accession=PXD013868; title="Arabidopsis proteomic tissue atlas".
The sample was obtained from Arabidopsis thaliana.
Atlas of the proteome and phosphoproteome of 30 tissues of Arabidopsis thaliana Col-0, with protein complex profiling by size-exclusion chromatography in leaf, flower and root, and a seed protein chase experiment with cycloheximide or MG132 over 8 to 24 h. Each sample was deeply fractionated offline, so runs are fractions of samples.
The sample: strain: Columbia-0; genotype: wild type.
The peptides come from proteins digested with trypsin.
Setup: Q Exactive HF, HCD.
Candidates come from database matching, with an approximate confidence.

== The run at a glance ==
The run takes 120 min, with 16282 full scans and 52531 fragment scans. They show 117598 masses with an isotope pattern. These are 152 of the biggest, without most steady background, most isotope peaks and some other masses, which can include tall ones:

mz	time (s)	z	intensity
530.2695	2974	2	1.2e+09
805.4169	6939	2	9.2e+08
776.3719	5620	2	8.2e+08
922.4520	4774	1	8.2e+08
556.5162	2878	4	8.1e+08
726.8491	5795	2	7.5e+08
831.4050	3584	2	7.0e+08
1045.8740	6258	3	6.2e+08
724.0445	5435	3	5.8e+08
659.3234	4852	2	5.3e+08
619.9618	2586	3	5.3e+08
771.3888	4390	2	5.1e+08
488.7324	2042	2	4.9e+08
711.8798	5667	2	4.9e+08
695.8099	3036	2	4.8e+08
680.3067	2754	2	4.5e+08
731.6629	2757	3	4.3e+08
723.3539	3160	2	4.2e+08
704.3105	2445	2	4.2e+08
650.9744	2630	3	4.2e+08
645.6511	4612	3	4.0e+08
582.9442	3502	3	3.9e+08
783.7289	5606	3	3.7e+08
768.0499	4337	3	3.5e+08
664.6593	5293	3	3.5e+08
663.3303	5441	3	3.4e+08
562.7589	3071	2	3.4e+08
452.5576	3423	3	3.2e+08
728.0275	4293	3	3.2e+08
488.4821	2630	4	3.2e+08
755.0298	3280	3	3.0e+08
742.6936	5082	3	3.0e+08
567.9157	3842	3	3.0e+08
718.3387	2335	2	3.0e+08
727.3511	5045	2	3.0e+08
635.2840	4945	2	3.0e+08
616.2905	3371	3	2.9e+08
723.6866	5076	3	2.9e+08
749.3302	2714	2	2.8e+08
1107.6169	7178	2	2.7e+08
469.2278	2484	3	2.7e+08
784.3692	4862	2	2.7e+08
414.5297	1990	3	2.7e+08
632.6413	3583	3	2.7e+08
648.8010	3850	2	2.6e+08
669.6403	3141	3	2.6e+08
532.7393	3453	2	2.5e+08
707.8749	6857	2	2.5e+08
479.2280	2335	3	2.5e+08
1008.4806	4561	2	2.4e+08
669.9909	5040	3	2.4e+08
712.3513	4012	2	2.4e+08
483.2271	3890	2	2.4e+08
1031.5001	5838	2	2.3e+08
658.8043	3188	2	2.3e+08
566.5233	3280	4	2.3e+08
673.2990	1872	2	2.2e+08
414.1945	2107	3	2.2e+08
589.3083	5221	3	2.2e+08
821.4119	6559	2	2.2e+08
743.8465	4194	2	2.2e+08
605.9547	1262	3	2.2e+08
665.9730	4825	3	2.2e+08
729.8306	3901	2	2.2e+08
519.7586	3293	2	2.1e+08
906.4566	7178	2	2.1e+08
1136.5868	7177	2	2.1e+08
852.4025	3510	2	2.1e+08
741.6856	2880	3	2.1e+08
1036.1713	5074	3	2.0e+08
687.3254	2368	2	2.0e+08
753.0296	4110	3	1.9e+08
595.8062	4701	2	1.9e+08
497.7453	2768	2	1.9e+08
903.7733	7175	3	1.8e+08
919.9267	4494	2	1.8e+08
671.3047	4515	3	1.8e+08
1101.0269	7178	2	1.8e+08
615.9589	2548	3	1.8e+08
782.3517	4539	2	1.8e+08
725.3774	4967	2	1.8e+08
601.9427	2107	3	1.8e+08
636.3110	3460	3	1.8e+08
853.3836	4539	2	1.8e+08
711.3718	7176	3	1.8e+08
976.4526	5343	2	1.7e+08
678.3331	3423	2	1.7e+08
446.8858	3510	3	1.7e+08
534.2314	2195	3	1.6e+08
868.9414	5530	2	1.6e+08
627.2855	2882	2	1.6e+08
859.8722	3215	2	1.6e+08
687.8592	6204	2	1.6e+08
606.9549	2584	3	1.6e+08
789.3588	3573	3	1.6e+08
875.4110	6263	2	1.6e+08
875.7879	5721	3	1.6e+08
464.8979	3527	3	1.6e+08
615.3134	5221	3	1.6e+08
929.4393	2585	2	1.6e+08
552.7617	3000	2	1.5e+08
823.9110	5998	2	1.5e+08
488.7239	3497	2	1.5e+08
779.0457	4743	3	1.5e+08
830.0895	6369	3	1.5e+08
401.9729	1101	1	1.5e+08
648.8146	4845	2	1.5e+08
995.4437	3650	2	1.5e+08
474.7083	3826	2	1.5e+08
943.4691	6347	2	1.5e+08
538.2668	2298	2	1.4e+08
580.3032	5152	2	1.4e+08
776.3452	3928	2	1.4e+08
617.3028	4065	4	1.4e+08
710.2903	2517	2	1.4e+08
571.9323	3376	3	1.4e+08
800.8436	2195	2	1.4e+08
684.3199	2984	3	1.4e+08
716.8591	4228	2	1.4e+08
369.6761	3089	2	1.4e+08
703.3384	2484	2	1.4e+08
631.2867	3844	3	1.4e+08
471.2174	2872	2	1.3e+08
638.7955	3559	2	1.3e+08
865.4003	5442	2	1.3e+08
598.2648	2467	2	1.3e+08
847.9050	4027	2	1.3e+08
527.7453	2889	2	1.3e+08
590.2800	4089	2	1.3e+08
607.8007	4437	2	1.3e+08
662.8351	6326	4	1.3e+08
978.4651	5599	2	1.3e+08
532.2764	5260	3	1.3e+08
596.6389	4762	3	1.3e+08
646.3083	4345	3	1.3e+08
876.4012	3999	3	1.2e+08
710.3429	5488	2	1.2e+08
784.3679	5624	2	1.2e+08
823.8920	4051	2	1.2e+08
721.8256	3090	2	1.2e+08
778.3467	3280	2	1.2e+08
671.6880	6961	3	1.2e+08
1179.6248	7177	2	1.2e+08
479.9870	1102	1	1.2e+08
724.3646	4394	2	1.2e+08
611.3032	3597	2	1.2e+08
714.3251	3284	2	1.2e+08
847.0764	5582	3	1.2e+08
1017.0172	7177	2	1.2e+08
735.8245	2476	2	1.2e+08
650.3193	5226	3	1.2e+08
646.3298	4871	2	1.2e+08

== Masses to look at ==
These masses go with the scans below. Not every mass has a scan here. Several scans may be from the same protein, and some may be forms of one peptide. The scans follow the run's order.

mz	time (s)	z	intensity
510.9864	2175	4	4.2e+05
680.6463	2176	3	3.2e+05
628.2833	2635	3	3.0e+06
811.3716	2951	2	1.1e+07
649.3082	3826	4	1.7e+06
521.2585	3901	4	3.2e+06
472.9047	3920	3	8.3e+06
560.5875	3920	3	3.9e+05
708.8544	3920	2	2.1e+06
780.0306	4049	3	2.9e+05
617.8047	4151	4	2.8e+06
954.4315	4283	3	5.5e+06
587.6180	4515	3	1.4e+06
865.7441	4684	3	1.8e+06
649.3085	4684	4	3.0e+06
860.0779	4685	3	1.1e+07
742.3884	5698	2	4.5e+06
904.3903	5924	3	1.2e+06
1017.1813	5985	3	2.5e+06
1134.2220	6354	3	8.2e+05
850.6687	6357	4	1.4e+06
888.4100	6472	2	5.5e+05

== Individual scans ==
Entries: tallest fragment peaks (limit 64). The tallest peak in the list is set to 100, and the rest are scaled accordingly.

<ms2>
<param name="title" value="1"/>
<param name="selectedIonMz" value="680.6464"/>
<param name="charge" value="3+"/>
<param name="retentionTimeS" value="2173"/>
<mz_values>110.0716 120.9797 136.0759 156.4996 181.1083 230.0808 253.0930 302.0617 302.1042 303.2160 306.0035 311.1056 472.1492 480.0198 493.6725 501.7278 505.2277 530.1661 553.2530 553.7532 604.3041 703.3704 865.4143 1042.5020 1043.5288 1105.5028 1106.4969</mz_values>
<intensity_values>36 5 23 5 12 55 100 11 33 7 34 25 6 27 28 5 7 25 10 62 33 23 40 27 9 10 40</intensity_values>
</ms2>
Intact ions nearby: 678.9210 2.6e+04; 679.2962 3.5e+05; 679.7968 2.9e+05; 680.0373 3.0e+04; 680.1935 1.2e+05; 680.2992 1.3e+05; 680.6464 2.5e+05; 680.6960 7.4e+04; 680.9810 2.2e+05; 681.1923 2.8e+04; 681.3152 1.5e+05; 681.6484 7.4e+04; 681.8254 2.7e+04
What it could be: {"YM[+15.9949]PGKEEEEEVVN[+0.9840]GEKR": "80%"}
Source protein: Adenine nucleotide transporter BT1, chloroplastic/mitochondrial (BT1, Q9SUV1), if the peptide is right
Ions assigned:
865.4143  y15++
604.3041  y5
311.1056  b2
703.3704  y6
136.0759  Y immonium
303.2160  y2

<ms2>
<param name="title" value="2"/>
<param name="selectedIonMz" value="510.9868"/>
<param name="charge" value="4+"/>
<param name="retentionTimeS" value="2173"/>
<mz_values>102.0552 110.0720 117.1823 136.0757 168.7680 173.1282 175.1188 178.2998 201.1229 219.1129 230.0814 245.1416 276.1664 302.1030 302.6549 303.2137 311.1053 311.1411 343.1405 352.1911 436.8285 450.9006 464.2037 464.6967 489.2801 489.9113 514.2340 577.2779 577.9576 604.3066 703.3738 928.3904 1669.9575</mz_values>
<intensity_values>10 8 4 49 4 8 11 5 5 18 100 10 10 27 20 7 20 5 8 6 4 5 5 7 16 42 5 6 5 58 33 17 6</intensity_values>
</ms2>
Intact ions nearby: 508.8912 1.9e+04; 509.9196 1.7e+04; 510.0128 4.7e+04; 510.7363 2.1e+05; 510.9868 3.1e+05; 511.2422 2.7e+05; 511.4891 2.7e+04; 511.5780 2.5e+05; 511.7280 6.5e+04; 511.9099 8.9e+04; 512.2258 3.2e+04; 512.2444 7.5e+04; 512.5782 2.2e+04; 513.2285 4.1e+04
What it could be: {"YM[+15.9949]PGKEEEEEVVN[+0.9840]GEKR via the M+1 peak": "55%"}
Source protein: Adenine nucleotide transporter BT1, chloroplastic/mitochondrial (BT1, Q9SUV1), if the peptide is right
Ions assigned:
604.3066  y5
136.0757  Y immonium
703.3738  y6
311.1053  b2
302.6549  y5++
489.2801  y4
175.1188  y1
102.0552  E immonium
245.1416  y4++
303.2137  y2
352.1911  y6++
577.2779  y15+++

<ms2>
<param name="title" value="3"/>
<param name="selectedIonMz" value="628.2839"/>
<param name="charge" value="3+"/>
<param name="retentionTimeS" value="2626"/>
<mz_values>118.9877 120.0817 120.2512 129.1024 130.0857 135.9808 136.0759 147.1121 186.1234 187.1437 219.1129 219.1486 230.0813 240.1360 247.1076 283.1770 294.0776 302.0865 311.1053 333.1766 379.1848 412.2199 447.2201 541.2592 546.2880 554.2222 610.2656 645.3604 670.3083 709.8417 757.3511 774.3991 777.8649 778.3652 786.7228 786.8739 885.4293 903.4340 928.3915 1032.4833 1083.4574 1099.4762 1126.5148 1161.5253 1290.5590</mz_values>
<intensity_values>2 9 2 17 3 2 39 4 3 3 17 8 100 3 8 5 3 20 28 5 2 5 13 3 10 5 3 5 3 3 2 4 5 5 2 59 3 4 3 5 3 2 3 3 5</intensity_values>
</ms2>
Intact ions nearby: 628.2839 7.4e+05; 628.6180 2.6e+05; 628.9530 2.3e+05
What it could be: {"YM[+15.9949]PGKEEEEEVVNGEK": "99%"}
Source protein: Adenine nucleotide transporter BT1, chloroplastic/mitochondrial (BT1, Q9SUV1)
Ions assigned:
786.8739  y14++
136.0759  Y immonium
311.1053  b2
129.1024  y1-H2O
447.2201  y4
546.2880  y5
247.1076  b2-CH4SO
645.3604  y6
412.2199  internal PGKE
283.1770  internal PGK
778.3652  y14-NH3++
333.1766  y3
777.8649  y14-H2O++
1032.4833  y9
1290.5590  y11
774.3991  y7
903.4340  y8
147.1121  y1
709.8417  y12++
1161.5253  y10
541.2592  internal PGKEE
670.3083  internal PGKEEE
885.4293  y8-H2O
130.0857  y1-NH3
186.1234  internal GK
379.1848  y7-NH3++

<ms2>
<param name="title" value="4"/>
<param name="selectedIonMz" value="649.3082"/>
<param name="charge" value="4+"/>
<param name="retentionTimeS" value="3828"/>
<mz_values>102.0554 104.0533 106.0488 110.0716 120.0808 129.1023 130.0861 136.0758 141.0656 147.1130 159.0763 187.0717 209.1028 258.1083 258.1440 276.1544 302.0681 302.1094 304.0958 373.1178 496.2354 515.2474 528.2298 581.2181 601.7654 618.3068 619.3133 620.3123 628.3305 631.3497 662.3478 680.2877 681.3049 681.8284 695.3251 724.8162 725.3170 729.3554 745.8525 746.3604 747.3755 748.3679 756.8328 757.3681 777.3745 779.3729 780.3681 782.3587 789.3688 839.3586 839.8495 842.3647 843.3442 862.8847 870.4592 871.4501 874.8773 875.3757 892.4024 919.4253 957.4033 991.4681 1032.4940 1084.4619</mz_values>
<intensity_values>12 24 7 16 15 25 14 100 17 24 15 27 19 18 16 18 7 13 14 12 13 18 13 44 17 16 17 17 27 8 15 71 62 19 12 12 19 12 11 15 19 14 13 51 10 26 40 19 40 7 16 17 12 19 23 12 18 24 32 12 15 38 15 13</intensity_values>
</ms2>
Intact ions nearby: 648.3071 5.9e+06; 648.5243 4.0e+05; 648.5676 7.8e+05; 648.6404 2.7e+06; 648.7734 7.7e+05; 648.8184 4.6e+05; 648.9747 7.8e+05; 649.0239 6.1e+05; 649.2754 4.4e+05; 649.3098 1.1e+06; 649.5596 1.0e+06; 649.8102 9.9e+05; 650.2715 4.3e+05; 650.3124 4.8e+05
What it could be: {"KEEQIEIM[+15.9949]SEGEAIVDDGSNKEK": "50%", "KEEQIELM[+15.9949]SEGEAIVDDGSNKEK": "50%"}
I/L variants: identical fragment masses.
Source protein: hypothetical protein (AT9943_LOCUS17127, A0A5S9XY13)
Ions assigned under the best match:
757.3681  b6
789.3688  y15++
780.3681  y15-H2O++
991.4681  y9
892.4024  y8
628.3305  b5
129.1023  y1-H2O
875.3757  y8-NH3
104.0533  M immonium
147.1130  y1
870.4592  b7
862.8847  y16++
515.2474  b4
258.1083  internal GEA
276.1544  y2
258.1440  b2
662.3478  y6
130.0861  y1-NH3
496.2354  y9++
102.0554  E immonium
919.4253  y17++
777.3745  y7

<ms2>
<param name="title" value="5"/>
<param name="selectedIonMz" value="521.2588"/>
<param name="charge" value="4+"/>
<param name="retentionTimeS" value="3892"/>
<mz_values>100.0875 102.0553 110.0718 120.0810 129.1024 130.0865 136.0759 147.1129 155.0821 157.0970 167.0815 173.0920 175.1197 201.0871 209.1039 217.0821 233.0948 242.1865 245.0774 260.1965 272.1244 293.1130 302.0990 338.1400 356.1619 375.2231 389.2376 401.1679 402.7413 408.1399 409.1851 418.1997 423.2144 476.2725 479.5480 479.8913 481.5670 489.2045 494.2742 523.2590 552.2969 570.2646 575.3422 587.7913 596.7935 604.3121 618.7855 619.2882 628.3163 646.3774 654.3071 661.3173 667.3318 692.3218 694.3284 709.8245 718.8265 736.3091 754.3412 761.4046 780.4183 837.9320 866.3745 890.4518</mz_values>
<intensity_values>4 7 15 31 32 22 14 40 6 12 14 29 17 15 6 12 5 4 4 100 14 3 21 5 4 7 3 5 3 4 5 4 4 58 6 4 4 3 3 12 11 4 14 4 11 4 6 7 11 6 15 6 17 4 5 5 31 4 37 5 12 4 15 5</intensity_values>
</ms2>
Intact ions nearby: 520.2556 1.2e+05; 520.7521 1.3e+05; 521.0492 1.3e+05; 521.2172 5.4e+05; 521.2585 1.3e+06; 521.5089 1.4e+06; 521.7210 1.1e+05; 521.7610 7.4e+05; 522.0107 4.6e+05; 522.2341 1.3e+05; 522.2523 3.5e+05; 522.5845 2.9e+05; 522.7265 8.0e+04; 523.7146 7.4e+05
What it could be: {"AEAHEKLEHFEDAVTDLK": "99%"}
Source protein: hypothetical protein (AT9943_LOCUS17127, A0A5S9XY13)
Ions assigned:
260.1965  y2
476.2725  y4
147.1129  y1
754.3412  b13++
129.1024  y1-H2O
718.8265  b12++
120.0810  F immonium
173.0920  a2
130.0865  y1-NH3
110.0718  H immonium
201.0871  b2
272.1244  b3
575.3422  y5
523.2590  b9++
217.0821  internal TD
596.7935  b10++
102.0553  E immonium
375.2231  y3
646.3774  y6
479.5480  b12+++
209.1039  internal AH
661.3173  b11++
761.4046  y7
409.1851  b4
890.4518  y8
709.8245  b12-H2O++
242.1865  y2-H2O
245.0774  internal ED
604.3121  y15+++
587.7913  y10++
Likely co-fragmented peptide: EMLDYEIK/2 at m/z 520.75, with y3 389.2376, b4 489.2045, y5 667.3318, y6 780.4183

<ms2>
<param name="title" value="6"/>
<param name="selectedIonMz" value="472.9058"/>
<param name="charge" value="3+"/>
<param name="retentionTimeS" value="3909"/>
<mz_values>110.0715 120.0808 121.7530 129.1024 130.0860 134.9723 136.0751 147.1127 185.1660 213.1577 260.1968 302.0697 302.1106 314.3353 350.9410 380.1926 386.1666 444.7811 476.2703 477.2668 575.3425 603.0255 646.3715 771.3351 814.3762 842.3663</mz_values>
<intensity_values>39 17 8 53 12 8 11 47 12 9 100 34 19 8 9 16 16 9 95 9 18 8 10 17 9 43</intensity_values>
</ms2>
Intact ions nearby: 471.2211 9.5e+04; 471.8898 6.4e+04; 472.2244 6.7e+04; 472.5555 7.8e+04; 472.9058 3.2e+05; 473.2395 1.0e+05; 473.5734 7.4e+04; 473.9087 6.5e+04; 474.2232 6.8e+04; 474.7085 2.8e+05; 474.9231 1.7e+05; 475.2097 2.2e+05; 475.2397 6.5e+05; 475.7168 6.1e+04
Relative to scan 5, the neutral mass is about 665.31 Da lighter. The peaks in common include that scan's y1, y2, y4, y5 and y6. Moved by the same mass, divided by the ion's charge: scan 5's b12++ to 386.1666 (b6++ here).
What it could be: {"LEHFEDAVTDLK": "99%"}
Source protein: hypothetical protein (AT9943_LOCUS17127, A0A5S9XY13)
Ions assigned:
260.1968  y2
476.2703  y4
129.1024  y1-H2O
147.1127  y1
842.3663  b7
110.0715  H immonium
575.3425  y5
120.0808  F immonium
771.3351  b6
380.1926  b3
386.1666  b6++
130.0860  y1-NH3
646.3715  y6
814.3762  a7

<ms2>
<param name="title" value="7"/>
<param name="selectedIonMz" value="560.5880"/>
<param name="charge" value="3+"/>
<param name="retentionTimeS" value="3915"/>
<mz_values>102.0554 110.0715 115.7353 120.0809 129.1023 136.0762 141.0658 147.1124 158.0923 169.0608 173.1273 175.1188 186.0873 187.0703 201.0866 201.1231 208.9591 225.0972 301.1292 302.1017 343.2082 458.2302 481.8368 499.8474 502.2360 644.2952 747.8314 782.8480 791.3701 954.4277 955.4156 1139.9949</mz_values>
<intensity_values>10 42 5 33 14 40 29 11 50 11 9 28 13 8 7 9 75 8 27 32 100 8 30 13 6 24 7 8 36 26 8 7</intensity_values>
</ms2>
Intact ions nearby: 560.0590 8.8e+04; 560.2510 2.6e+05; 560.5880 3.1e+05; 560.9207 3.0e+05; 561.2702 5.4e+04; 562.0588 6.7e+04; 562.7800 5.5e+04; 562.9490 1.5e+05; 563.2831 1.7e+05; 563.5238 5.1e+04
What it could be: {"NADSLSHYFGEDPAR via the M+1 peak": "99%"}
Source protein: Formin-like protein 14 (FH14, Q9C6S1)
Ions assigned:
343.2082  y3
158.0923  a2
110.0715  H immonium
136.0762  Y immonium
791.3701  y7
120.0809  F immonium
175.1188  y1
301.1292  internal HY
954.4277  y8
644.2952  y6
186.0873  b2
169.0608  b2-NH3
102.0554  E immonium
173.1273  internal SL-CO
201.1231  internal SL
458.2302  y4
225.0972  internal SH
782.8480  y14++
187.0703  internal AD

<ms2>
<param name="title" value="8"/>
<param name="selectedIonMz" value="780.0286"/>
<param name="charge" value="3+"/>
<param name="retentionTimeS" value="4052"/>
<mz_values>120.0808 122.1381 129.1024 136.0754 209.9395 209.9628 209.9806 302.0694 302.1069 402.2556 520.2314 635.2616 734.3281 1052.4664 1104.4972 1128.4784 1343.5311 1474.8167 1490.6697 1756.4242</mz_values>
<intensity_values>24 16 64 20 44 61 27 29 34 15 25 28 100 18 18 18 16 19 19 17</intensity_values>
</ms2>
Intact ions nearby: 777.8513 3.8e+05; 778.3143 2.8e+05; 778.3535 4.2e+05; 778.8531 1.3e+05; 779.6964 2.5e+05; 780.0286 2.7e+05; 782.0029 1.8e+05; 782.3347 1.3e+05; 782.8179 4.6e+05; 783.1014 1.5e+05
What it could be: {"KEEQIEIM[+15.9949]SEGEAIVDDGSNK via the M+1 peak": "45%", "KEEQIELM[+15.9949]SEGEAIVDDGSNK via the M+1 peak": "45%"}
I/L variants: identical fragment masses.
Source protein: hypothetical protein (AT9943_LOCUS17127, A0A5S9XY13)
Ions assigned under the best match:
734.3281  y7
129.1024  y1-H2O
635.2616  y6
520.2314  y5
1490.6697  b13
1104.4972  y11

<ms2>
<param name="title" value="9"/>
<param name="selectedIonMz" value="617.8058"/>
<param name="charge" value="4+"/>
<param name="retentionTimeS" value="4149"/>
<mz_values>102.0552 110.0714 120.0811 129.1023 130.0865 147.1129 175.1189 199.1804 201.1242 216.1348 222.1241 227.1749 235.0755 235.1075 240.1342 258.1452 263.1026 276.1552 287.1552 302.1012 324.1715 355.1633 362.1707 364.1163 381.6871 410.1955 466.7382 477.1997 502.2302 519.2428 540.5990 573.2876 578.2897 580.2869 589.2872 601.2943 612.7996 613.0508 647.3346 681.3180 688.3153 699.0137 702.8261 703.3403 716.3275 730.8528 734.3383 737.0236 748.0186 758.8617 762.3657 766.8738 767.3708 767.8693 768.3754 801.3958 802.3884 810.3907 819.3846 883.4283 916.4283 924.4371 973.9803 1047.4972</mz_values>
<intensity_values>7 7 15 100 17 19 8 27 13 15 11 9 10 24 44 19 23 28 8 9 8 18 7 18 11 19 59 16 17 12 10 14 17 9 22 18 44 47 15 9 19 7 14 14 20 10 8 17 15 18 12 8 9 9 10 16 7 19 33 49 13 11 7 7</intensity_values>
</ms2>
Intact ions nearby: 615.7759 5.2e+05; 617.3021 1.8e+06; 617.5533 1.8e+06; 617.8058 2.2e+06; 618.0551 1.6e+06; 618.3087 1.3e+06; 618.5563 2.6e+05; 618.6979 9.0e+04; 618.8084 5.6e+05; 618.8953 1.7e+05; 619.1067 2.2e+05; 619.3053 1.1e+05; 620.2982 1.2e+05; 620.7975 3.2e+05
What it could be: {"LLSM[+15.9949]EIPAHVSDNLRDEDIER": "70%"}
Source protein: Trafficking protein particle complex II-specific subunit 120 homolog (TRS120, Q9FY61), if the peptide is right
Ions assigned:
883.4283  y15++
199.1804  a2
589.2872  y15+++
748.0186  y19+++
703.3403  b13-H2O++
730.8528  y12++
227.1749  b2
681.3180  y11++
580.2869  y9++
175.1189  y1
110.0714  H immonium
102.0552  E immonium

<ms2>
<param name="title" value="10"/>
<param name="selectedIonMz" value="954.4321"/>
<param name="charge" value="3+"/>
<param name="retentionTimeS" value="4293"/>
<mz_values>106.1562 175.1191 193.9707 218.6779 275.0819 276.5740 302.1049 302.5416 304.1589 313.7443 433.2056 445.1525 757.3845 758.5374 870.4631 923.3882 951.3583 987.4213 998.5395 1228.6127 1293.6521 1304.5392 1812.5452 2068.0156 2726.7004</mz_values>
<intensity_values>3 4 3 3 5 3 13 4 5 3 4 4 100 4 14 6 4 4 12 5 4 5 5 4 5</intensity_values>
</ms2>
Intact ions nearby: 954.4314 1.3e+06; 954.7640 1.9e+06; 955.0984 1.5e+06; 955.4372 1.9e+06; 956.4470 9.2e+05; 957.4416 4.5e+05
What it could be: {"NC[+57.0215]STGFHFPQQAEETEQIPVQEER": "90%"}
Source protein: hypothetical protein (At4g28260, A0A178V1S9)
Ions assigned:
757.3845  y6
870.4631  y7
998.5395  y8
923.3882  b16-H2O++
1228.6127  y10
275.0819  b2
1304.5392  b11
304.1589  y2
175.1191  y1
433.2056  y3
987.4213  b17-H2O++
445.1525  b4-H2O

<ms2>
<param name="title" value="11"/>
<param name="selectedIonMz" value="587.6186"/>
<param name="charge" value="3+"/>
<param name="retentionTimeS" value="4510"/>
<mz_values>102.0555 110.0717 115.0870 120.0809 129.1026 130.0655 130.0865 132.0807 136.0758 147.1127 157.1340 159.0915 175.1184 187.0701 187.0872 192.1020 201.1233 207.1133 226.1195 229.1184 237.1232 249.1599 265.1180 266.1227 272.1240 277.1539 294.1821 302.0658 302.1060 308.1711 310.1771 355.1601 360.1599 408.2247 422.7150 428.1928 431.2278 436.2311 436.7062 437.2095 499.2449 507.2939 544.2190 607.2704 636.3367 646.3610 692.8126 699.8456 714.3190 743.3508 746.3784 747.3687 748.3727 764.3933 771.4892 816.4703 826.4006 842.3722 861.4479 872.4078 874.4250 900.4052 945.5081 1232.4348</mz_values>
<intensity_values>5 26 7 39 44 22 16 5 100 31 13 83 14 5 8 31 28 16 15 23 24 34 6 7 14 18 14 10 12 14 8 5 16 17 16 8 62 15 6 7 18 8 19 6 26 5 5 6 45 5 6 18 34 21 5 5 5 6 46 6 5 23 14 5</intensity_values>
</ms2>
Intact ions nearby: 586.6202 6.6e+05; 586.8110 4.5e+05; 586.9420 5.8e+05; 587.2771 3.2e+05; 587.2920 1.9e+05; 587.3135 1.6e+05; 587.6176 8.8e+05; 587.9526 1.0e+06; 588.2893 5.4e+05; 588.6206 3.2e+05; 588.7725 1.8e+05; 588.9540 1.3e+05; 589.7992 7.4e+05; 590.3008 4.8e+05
What it could be: {"GLHQYDWPQEVNFK": "99%"}
Source protein: Probable galacturonosyltransferase 15 (GAUT15, Q8L4B0)
Ions assigned:
136.0758  Y immonium
159.0915  W immonium
431.2278  y7++
861.4479  y7
714.3190  b6
129.1026  y1-H2O
120.0809  F immonium
147.1127  y1
201.1233  internal EV-CO
110.0717  H immonium
636.3367  y5
900.4052  b7
229.1184  internal EV
764.3933  y6
544.2190  internal HQYD
277.1539  y2-NH3
747.3687  y6-NH3
408.2247  y3
422.7150  y7-NH3++
130.0865  y1-NH3
226.1195  internal PQ
436.2311  b4
308.1711  b3
294.1821  y2
507.2939  y4
266.1227  internal HQ
746.3784  y6-H2O
872.4078  a7
102.0555  E immonium
355.1601  internal PQE

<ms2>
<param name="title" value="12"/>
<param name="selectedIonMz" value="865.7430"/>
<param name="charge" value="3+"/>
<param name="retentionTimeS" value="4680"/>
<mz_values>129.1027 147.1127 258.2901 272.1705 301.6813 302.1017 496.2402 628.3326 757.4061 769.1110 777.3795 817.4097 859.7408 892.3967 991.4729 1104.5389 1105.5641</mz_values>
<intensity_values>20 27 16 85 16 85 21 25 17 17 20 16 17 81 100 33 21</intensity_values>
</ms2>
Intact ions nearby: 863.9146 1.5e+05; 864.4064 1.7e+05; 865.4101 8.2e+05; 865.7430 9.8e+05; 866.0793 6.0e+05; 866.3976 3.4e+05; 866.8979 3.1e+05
What it could be: {"KEEQIEIM[+15.9949]SEGEAIVDDGSNKEK via the M+1 peak": "45%", "KEEQIELM[+15.9949]SEGEAIVDDGSNKEK via the M+1 peak": "45%"}
I/L variants: identical fragment masses.
Source protein: hypothetical protein (AT9943_LOCUS17127, A0A5S9XY13)
Ions assigned under the best match:
991.4729  y9
892.3967  y8
1104.5389  b9
147.1127  y1
628.3326  b5
496.2402  y9++
129.1027  y1-H2O
777.3795  y7
859.7408  precursor-NH3+++

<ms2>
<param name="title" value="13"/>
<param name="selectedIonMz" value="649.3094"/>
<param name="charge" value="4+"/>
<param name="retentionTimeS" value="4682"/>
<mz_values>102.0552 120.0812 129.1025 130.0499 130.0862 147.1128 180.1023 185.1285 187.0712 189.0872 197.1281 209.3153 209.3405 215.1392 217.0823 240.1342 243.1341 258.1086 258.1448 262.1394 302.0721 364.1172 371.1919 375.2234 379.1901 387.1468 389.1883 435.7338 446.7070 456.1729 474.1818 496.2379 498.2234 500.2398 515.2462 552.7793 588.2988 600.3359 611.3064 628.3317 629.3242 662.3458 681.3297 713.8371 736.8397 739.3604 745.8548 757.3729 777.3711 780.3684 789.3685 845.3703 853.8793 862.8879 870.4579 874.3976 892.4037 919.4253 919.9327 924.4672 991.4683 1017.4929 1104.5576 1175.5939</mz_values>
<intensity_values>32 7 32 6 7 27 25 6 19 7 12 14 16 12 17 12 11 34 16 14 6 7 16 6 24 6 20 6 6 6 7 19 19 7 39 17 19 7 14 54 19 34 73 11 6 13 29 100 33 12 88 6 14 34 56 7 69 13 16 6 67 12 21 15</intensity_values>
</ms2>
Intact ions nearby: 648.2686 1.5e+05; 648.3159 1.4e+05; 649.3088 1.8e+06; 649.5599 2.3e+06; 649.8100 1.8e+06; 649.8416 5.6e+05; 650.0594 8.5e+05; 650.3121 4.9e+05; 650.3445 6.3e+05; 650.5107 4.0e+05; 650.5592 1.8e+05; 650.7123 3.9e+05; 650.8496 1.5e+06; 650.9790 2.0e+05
What it could be: {"KEEQIEIM[+15.9949]SEGEAIVDDGSNKEK": "50%", "KEEQIELM[+15.9949]SEGEAIVDDGSNKEK": "50%"}
I/L variants: identical fragment masses.
Source protein: hypothetical protein (AT9943_LOCUS17127, A0A5S9XY13)
Ions assigned under the best match:
757.3729  b6
789.3685  y15++
681.3297  y13++
892.4037  y8
991.4683  y9
870.4579  b7
628.3317  b5
515.2462  b4
862.8879  y16++
258.1086  internal EQ
662.3458  y6
777.3711  y7
129.1025  y1-H2O
102.0552  E immonium
745.8548  y14++
147.1128  y1
379.1901  b6++
1104.5576  y10
389.1883  y7++
498.2234  b4-NH3
588.2988  y11++
187.0712  internal EG
496.2379  y9++
552.7793  y10++
217.0823  internal SE
371.1919  internal EQI
258.1448  b2
919.9327  y17++ iso1
1175.5939  y11
853.8793  y16-H2O++
611.3064  b5-NH3
739.3604  b6-H2O
919.4253  y17++
780.3684  y15-H2O++
215.1392  internal IE-CO
240.1342  b2-H2O
1017.4929  b8
243.1341  internal IE
189.0872  internal SE-CO
600.3359  a5
874.3976  y8-H2O
364.1172  internal M[+15.9949]SE
130.0862  y1-NH3
500.2398  b8-H2O++
736.8397  b13-H2O++
435.7338  b7++
185.1285  internal AI
446.7070  y8++

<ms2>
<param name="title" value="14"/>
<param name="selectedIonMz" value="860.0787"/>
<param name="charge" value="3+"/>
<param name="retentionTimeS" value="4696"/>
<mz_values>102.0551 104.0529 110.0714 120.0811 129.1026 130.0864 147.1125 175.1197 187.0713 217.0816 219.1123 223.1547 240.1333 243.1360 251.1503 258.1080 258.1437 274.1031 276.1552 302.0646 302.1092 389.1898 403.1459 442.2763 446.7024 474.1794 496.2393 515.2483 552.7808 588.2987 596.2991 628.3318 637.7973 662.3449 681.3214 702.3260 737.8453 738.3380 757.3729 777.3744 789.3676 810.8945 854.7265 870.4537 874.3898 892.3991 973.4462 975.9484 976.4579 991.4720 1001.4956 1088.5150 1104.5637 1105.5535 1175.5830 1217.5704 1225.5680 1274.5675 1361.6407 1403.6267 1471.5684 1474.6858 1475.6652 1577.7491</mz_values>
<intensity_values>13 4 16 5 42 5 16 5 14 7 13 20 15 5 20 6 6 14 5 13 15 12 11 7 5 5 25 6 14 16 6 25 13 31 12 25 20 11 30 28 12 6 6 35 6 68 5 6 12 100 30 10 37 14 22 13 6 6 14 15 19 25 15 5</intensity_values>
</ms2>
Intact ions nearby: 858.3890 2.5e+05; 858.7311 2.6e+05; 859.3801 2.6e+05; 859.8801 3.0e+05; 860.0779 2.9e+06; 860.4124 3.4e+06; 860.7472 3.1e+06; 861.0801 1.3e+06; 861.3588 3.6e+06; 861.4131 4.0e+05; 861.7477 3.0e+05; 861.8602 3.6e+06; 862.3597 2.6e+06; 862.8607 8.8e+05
What it could be: {"KEEQIEIMSEGEAIVDDGSNKEK": "50%", "KEEQIELMSEGEAIVDDGSNKEK": "50%"}
I/L variants: identical fragment masses.
Source protein: hypothetical protein (AT9943_LOCUS17127, A0A5S9XY13)
Ions assigned under the best match:
991.4720  y9
892.3991  y8
129.1026  y1-H2O
1104.5637  y10
870.4537  b7
662.3449  y6
1001.4956  b8
757.3729  b6
777.3744  y7
496.2393  y9++
1474.6858  b13
628.3318  b5
702.3260  b12++
1175.5830  y11
737.8453  b13++
588.2987  y11++
147.1125  y1
240.1333  b2-H2O
1403.6267  b12
552.7808  y10++
187.0713  internal EG
274.1031  internal SEG
1361.6407  y13
102.0551  E immonium
637.7973  b11++
1217.5704  b10
389.1898  y7++
681.3214  y13++
976.4579  y18++ iso1
789.3676  y15++
403.1459  internal SEGE
1088.5150  b9
217.0816  internal SE
258.1437  b2
975.9484  y18++
515.2483  b4
874.3898  y8-H2O
1225.5680  y22++
258.1080  internal EQ
243.1360  internal IE
446.7024  y8++
973.4462  y9-H2O
130.0864  y1-NH3
276.1552  y2
1577.7491  y15
104.0529  M immonium

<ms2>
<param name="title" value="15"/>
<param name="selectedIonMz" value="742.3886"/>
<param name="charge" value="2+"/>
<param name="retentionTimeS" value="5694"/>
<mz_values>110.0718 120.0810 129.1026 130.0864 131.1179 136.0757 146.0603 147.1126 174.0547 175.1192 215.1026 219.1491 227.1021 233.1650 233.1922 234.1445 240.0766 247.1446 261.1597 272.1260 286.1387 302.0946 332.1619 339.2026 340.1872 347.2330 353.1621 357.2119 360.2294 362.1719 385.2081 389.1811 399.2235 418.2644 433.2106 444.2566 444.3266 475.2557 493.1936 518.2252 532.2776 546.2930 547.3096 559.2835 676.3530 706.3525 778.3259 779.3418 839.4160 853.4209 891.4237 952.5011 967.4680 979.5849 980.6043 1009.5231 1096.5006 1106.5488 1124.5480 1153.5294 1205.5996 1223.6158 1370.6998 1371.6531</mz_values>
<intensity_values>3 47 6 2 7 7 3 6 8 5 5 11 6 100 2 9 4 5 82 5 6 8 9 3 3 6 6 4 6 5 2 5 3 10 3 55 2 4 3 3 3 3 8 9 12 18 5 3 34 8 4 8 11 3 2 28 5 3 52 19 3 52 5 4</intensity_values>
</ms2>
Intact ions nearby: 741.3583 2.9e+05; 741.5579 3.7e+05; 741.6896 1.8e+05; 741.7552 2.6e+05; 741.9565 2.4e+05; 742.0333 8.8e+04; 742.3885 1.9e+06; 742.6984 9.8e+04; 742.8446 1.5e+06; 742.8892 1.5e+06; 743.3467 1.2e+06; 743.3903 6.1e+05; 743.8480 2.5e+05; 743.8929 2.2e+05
What it could be: {"LFVN[+0.9840]GLYEEALSK": "99%"}
Source protein: hypothetical protein (AT9943_LOCUS17127, A0A5S9XY13)
Ions assigned:
233.1650  a2
261.1597  b2
1223.6158  y11
1124.5480  y10
120.0810  F immonium
839.4160  y7
1009.5231  y9
676.3530  y6
219.1491  internal FV-CO
418.2644  y4
234.1445  y2
952.5011  y8
547.3096  y5
136.0757  Y immonium
129.1026  y1-H2O
360.2294  b3
147.1126  y1
347.2330  y3
286.1387  internal N[+0.9840]GL
272.1260  internal VN[+0.9840]G
247.1446  internal FV
362.1719  internal FVN[+0.9840]
215.1026  internal VN[+0.9840]
475.2557  b4
493.1936  internal YEEA
1205.5996  y11-H2O
532.2776  b5
130.0864  y1-NH3
385.2081  internal VN[+0.9840]GL

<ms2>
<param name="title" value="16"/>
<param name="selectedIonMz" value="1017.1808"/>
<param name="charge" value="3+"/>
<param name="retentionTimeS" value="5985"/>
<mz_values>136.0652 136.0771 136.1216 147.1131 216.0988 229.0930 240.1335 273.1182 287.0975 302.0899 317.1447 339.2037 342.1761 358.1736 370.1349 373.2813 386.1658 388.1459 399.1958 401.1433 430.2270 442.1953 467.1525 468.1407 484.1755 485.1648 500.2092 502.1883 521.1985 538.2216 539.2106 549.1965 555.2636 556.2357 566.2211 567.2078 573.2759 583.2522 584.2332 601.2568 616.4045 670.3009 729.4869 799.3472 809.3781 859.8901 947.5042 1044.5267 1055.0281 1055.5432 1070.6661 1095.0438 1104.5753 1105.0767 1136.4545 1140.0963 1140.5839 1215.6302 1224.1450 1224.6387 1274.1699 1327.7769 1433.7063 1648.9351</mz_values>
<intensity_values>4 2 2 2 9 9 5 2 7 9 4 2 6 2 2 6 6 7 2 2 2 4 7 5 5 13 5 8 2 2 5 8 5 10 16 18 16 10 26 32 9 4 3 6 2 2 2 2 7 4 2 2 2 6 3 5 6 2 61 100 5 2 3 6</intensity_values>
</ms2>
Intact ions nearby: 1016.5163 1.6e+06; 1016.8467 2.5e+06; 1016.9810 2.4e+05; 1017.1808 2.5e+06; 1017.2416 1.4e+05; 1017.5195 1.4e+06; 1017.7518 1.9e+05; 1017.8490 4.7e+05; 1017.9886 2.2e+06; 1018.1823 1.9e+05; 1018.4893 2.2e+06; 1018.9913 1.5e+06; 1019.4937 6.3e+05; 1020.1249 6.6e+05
What it could be: {"TNGDNVPAAVTDDEPSHAADDLLISGVLIK via the M+2 peak": "99%"}
Source protein: hypothetical protein (At4g28260, A0A178V1S9)
Ions assigned:
1224.6387  y24++ iso1
1224.1450  y24++
601.2568  b6
584.2332  b6-NH3
485.1648  b5-NH3
583.2522  b6-H2O
616.4045  y6
216.0988  b2
502.1883  b5
1055.0281  y20++
287.0975  internal NGD
388.1459  b4
373.2813  y3
1648.9351  y16
386.1658  internal GDNV
1105.0767  y21++ iso1
484.1755  b5-H2O
240.1335  internal PAA
1140.0963  y22++
729.4869  y7
1327.7769  y13
401.1433  internal NGDN
339.2037  internal VPAA
273.1182  b3
147.1131  y1
1104.5753  y21++
1215.6302  y24-NH3++
370.1349  b4-H2O
1070.6661  y10

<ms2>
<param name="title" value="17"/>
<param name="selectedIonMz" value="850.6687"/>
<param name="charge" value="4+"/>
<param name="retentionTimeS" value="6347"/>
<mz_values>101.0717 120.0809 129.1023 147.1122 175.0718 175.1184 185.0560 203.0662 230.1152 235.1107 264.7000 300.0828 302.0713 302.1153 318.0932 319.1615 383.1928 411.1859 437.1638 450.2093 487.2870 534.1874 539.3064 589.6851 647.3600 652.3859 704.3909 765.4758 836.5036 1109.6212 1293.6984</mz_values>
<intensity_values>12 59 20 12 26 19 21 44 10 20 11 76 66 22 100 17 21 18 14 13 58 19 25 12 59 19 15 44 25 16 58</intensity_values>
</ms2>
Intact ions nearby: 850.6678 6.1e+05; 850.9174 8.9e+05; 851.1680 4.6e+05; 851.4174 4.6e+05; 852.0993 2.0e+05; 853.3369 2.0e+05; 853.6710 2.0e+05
What it could be: {"DSDFSFVEGTHEQSLQALNPSC[+57.0215]LALLNHLR via the M+1 peak": "85%"}
Source protein: Probable galacturonosyltransferase 15 (GAUT15, Q8L4B0)
Ions assigned:
318.0932  b3
300.0828  b3-H2O
647.3600  y11++
120.0809  F immonium
1293.6984  y11
203.0662  b2
765.4758  y6
175.0718  a2
836.5036  y7
539.3064  y4
185.0560  b2-H2O
534.1874  b5-H2O
652.3859  y5
175.1184  y1
1109.6212  y9
704.3909  y12++
437.1638  internal SDFS
101.0717  Q immonium

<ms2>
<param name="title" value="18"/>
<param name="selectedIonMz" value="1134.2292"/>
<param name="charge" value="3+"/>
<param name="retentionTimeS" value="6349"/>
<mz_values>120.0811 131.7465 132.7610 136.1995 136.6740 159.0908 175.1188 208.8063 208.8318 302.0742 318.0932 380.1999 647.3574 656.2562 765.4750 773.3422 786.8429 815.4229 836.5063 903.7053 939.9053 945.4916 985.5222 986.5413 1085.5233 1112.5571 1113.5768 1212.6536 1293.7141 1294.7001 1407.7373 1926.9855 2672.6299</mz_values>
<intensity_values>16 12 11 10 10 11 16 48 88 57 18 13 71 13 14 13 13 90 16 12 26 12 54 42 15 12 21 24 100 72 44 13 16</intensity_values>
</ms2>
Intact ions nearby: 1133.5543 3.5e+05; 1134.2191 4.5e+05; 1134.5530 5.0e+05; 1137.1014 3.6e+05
What it could be: {"DSDFSFVEGTHEQSLQALNPSC[+57.0215]LALLNHLR via the M+2 peak": "60%"}
Source protein: Probable galacturonosyltransferase 15 (GAUT15, Q8L4B0), if the peptide is right
Ions assigned:
1293.7141  y11
647.3574  y11++
1407.7373  y12
939.9053  b17++
318.0932  b3
836.5063  y7
120.0811  F immonium
175.1188  y1
765.4750  y6

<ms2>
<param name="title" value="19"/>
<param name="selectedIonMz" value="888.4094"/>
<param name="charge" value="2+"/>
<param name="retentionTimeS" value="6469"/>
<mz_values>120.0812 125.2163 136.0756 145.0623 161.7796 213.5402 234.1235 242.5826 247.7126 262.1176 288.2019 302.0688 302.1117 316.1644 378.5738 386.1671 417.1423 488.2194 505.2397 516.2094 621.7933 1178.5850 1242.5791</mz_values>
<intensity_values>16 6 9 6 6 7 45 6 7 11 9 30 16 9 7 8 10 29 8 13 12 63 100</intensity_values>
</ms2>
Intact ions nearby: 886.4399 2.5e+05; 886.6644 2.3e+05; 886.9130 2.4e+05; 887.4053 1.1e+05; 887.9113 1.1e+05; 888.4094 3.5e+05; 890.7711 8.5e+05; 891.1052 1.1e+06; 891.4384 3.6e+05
What it could be: {"WDDGRC[+57.0215]VADGNELLR": "35%"}
Source protein: C2H2-type domain-containing protein (AN1_LOCUS9370, A0A654F2D7), if the peptide is right
Ions assigned:
302.1117  b2
417.1423  b3
288.2019  y2

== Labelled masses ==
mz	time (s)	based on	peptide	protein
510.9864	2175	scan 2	YM[+15.9949]PGKEEEEEVVN[+0.9840]GEKR via the M+1 peak (uncertain)	BT1, if the peptide is right
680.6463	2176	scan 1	YM[+15.9949]PGKEEEEEVVN[+0.9840]GEKR (uncertain)	BT1, if the peptide is right
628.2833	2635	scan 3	YM[+15.9949]PGKEEEEEVVNGEK	BT1
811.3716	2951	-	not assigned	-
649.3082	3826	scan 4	KEEQIEIM[+15.9949]SEGEAIVDDGSNKEK (I or L uncertain)	hypothetical protein (A0A5S9XY13)
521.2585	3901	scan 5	AEAHEKLEHFEDAVTDLK	hypothetical protein (A0A5S9XY13)
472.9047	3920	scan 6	LEHFEDAVTDLK	hypothetical protein (A0A5S9XY13)
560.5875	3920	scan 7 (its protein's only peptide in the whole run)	NADSLSHYFGEDPAR via the M+1 peak	FH14 (rests on one peptide)
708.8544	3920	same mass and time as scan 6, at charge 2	LEHFEDAVTDLK	hypothetical protein (A0A5S9XY13)
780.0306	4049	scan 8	KEEQIEIM[+15.9949]SEGEAIVDDGSNK via the M+1 peak (I or L uncertain)	hypothetical protein (A0A5S9XY13)
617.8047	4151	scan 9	LLSM[+15.9949]EIPAHVSDNLRDEDIER (uncertain)	TRS120, if the peptide is right
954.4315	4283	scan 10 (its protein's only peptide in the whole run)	NC[+57.0215]STGFHFPQQAEETEQIPVQEER	hypothetical protein (A0A178V1S9) (rests on one peptide)
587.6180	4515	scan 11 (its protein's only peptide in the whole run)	GLHQYDWPQEVNFK	GAUT15 (rests on one peptide)
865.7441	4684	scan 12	KEEQIEIM[+15.9949]SEGEAIVDDGSNKEK via the M+1 peak (I or L uncertain)	hypothetical protein (A0A5S9XY13)
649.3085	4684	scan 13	KEEQIEIM[+15.9949]SEGEAIVDDGSNKEK (I or L uncertain)	hypothetical protein (A0A5S9XY13)
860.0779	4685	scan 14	KEEQIEIMSEGEAIVDDGSNKEK (I or L uncertain)	hypothetical protein (A0A5S9XY13)
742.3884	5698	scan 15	LFVN[+0.9840]GLYEEALSK	hypothetical protein (A0A5S9XY13)
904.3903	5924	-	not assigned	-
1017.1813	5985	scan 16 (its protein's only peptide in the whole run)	TNGDNVPAAVTDDEPSHAADDLLISGVLIK via the M+2 peak	hypothetical protein (A0A178V1S9) (rests on one peptide)
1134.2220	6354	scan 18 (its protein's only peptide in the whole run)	DSDFSFVEGTHEQSLQALNPSC[+57.0215]LALLNHLR via the M+2 peak (uncertain)	GAUT15, if the peptide is right (rests on one peptide)
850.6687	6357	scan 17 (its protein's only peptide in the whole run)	DSDFSFVEGTHEQSLQALNPSC[+57.0215]LALLNHLR via the M+1 peak	GAUT15 (rests on one peptide)
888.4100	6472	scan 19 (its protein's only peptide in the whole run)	WDDGRC[+57.0215]VADGNELLR (only a guess)	C2H2-type domain-containing protein (A0A654F2D7), if the peptide is right (rests on one peptide)

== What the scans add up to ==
- Scans 4, 5, 6, 8, 12, 13, 14 and 15: 5 peptides of hypothetical protein (AT9943_LOCUS17127, A0A5S9XY13). These scans cover residues 78-100, 115-127 and 187-204 of its 277 residues.
- Scans 10 and 16: 2 peptides of hypothetical protein (At4g28260, A0A178V1S9). These scans cover residues 139-168 and 479-502 of its 516 residues.
- Scans 11 and 17: 2 peptides of Probable galacturonosyltransferase 15 (GAUT15, Q8L4B0). These scans cover residues 277-290 and 311-340 of its 540 residues. Scan 18 may belong here too.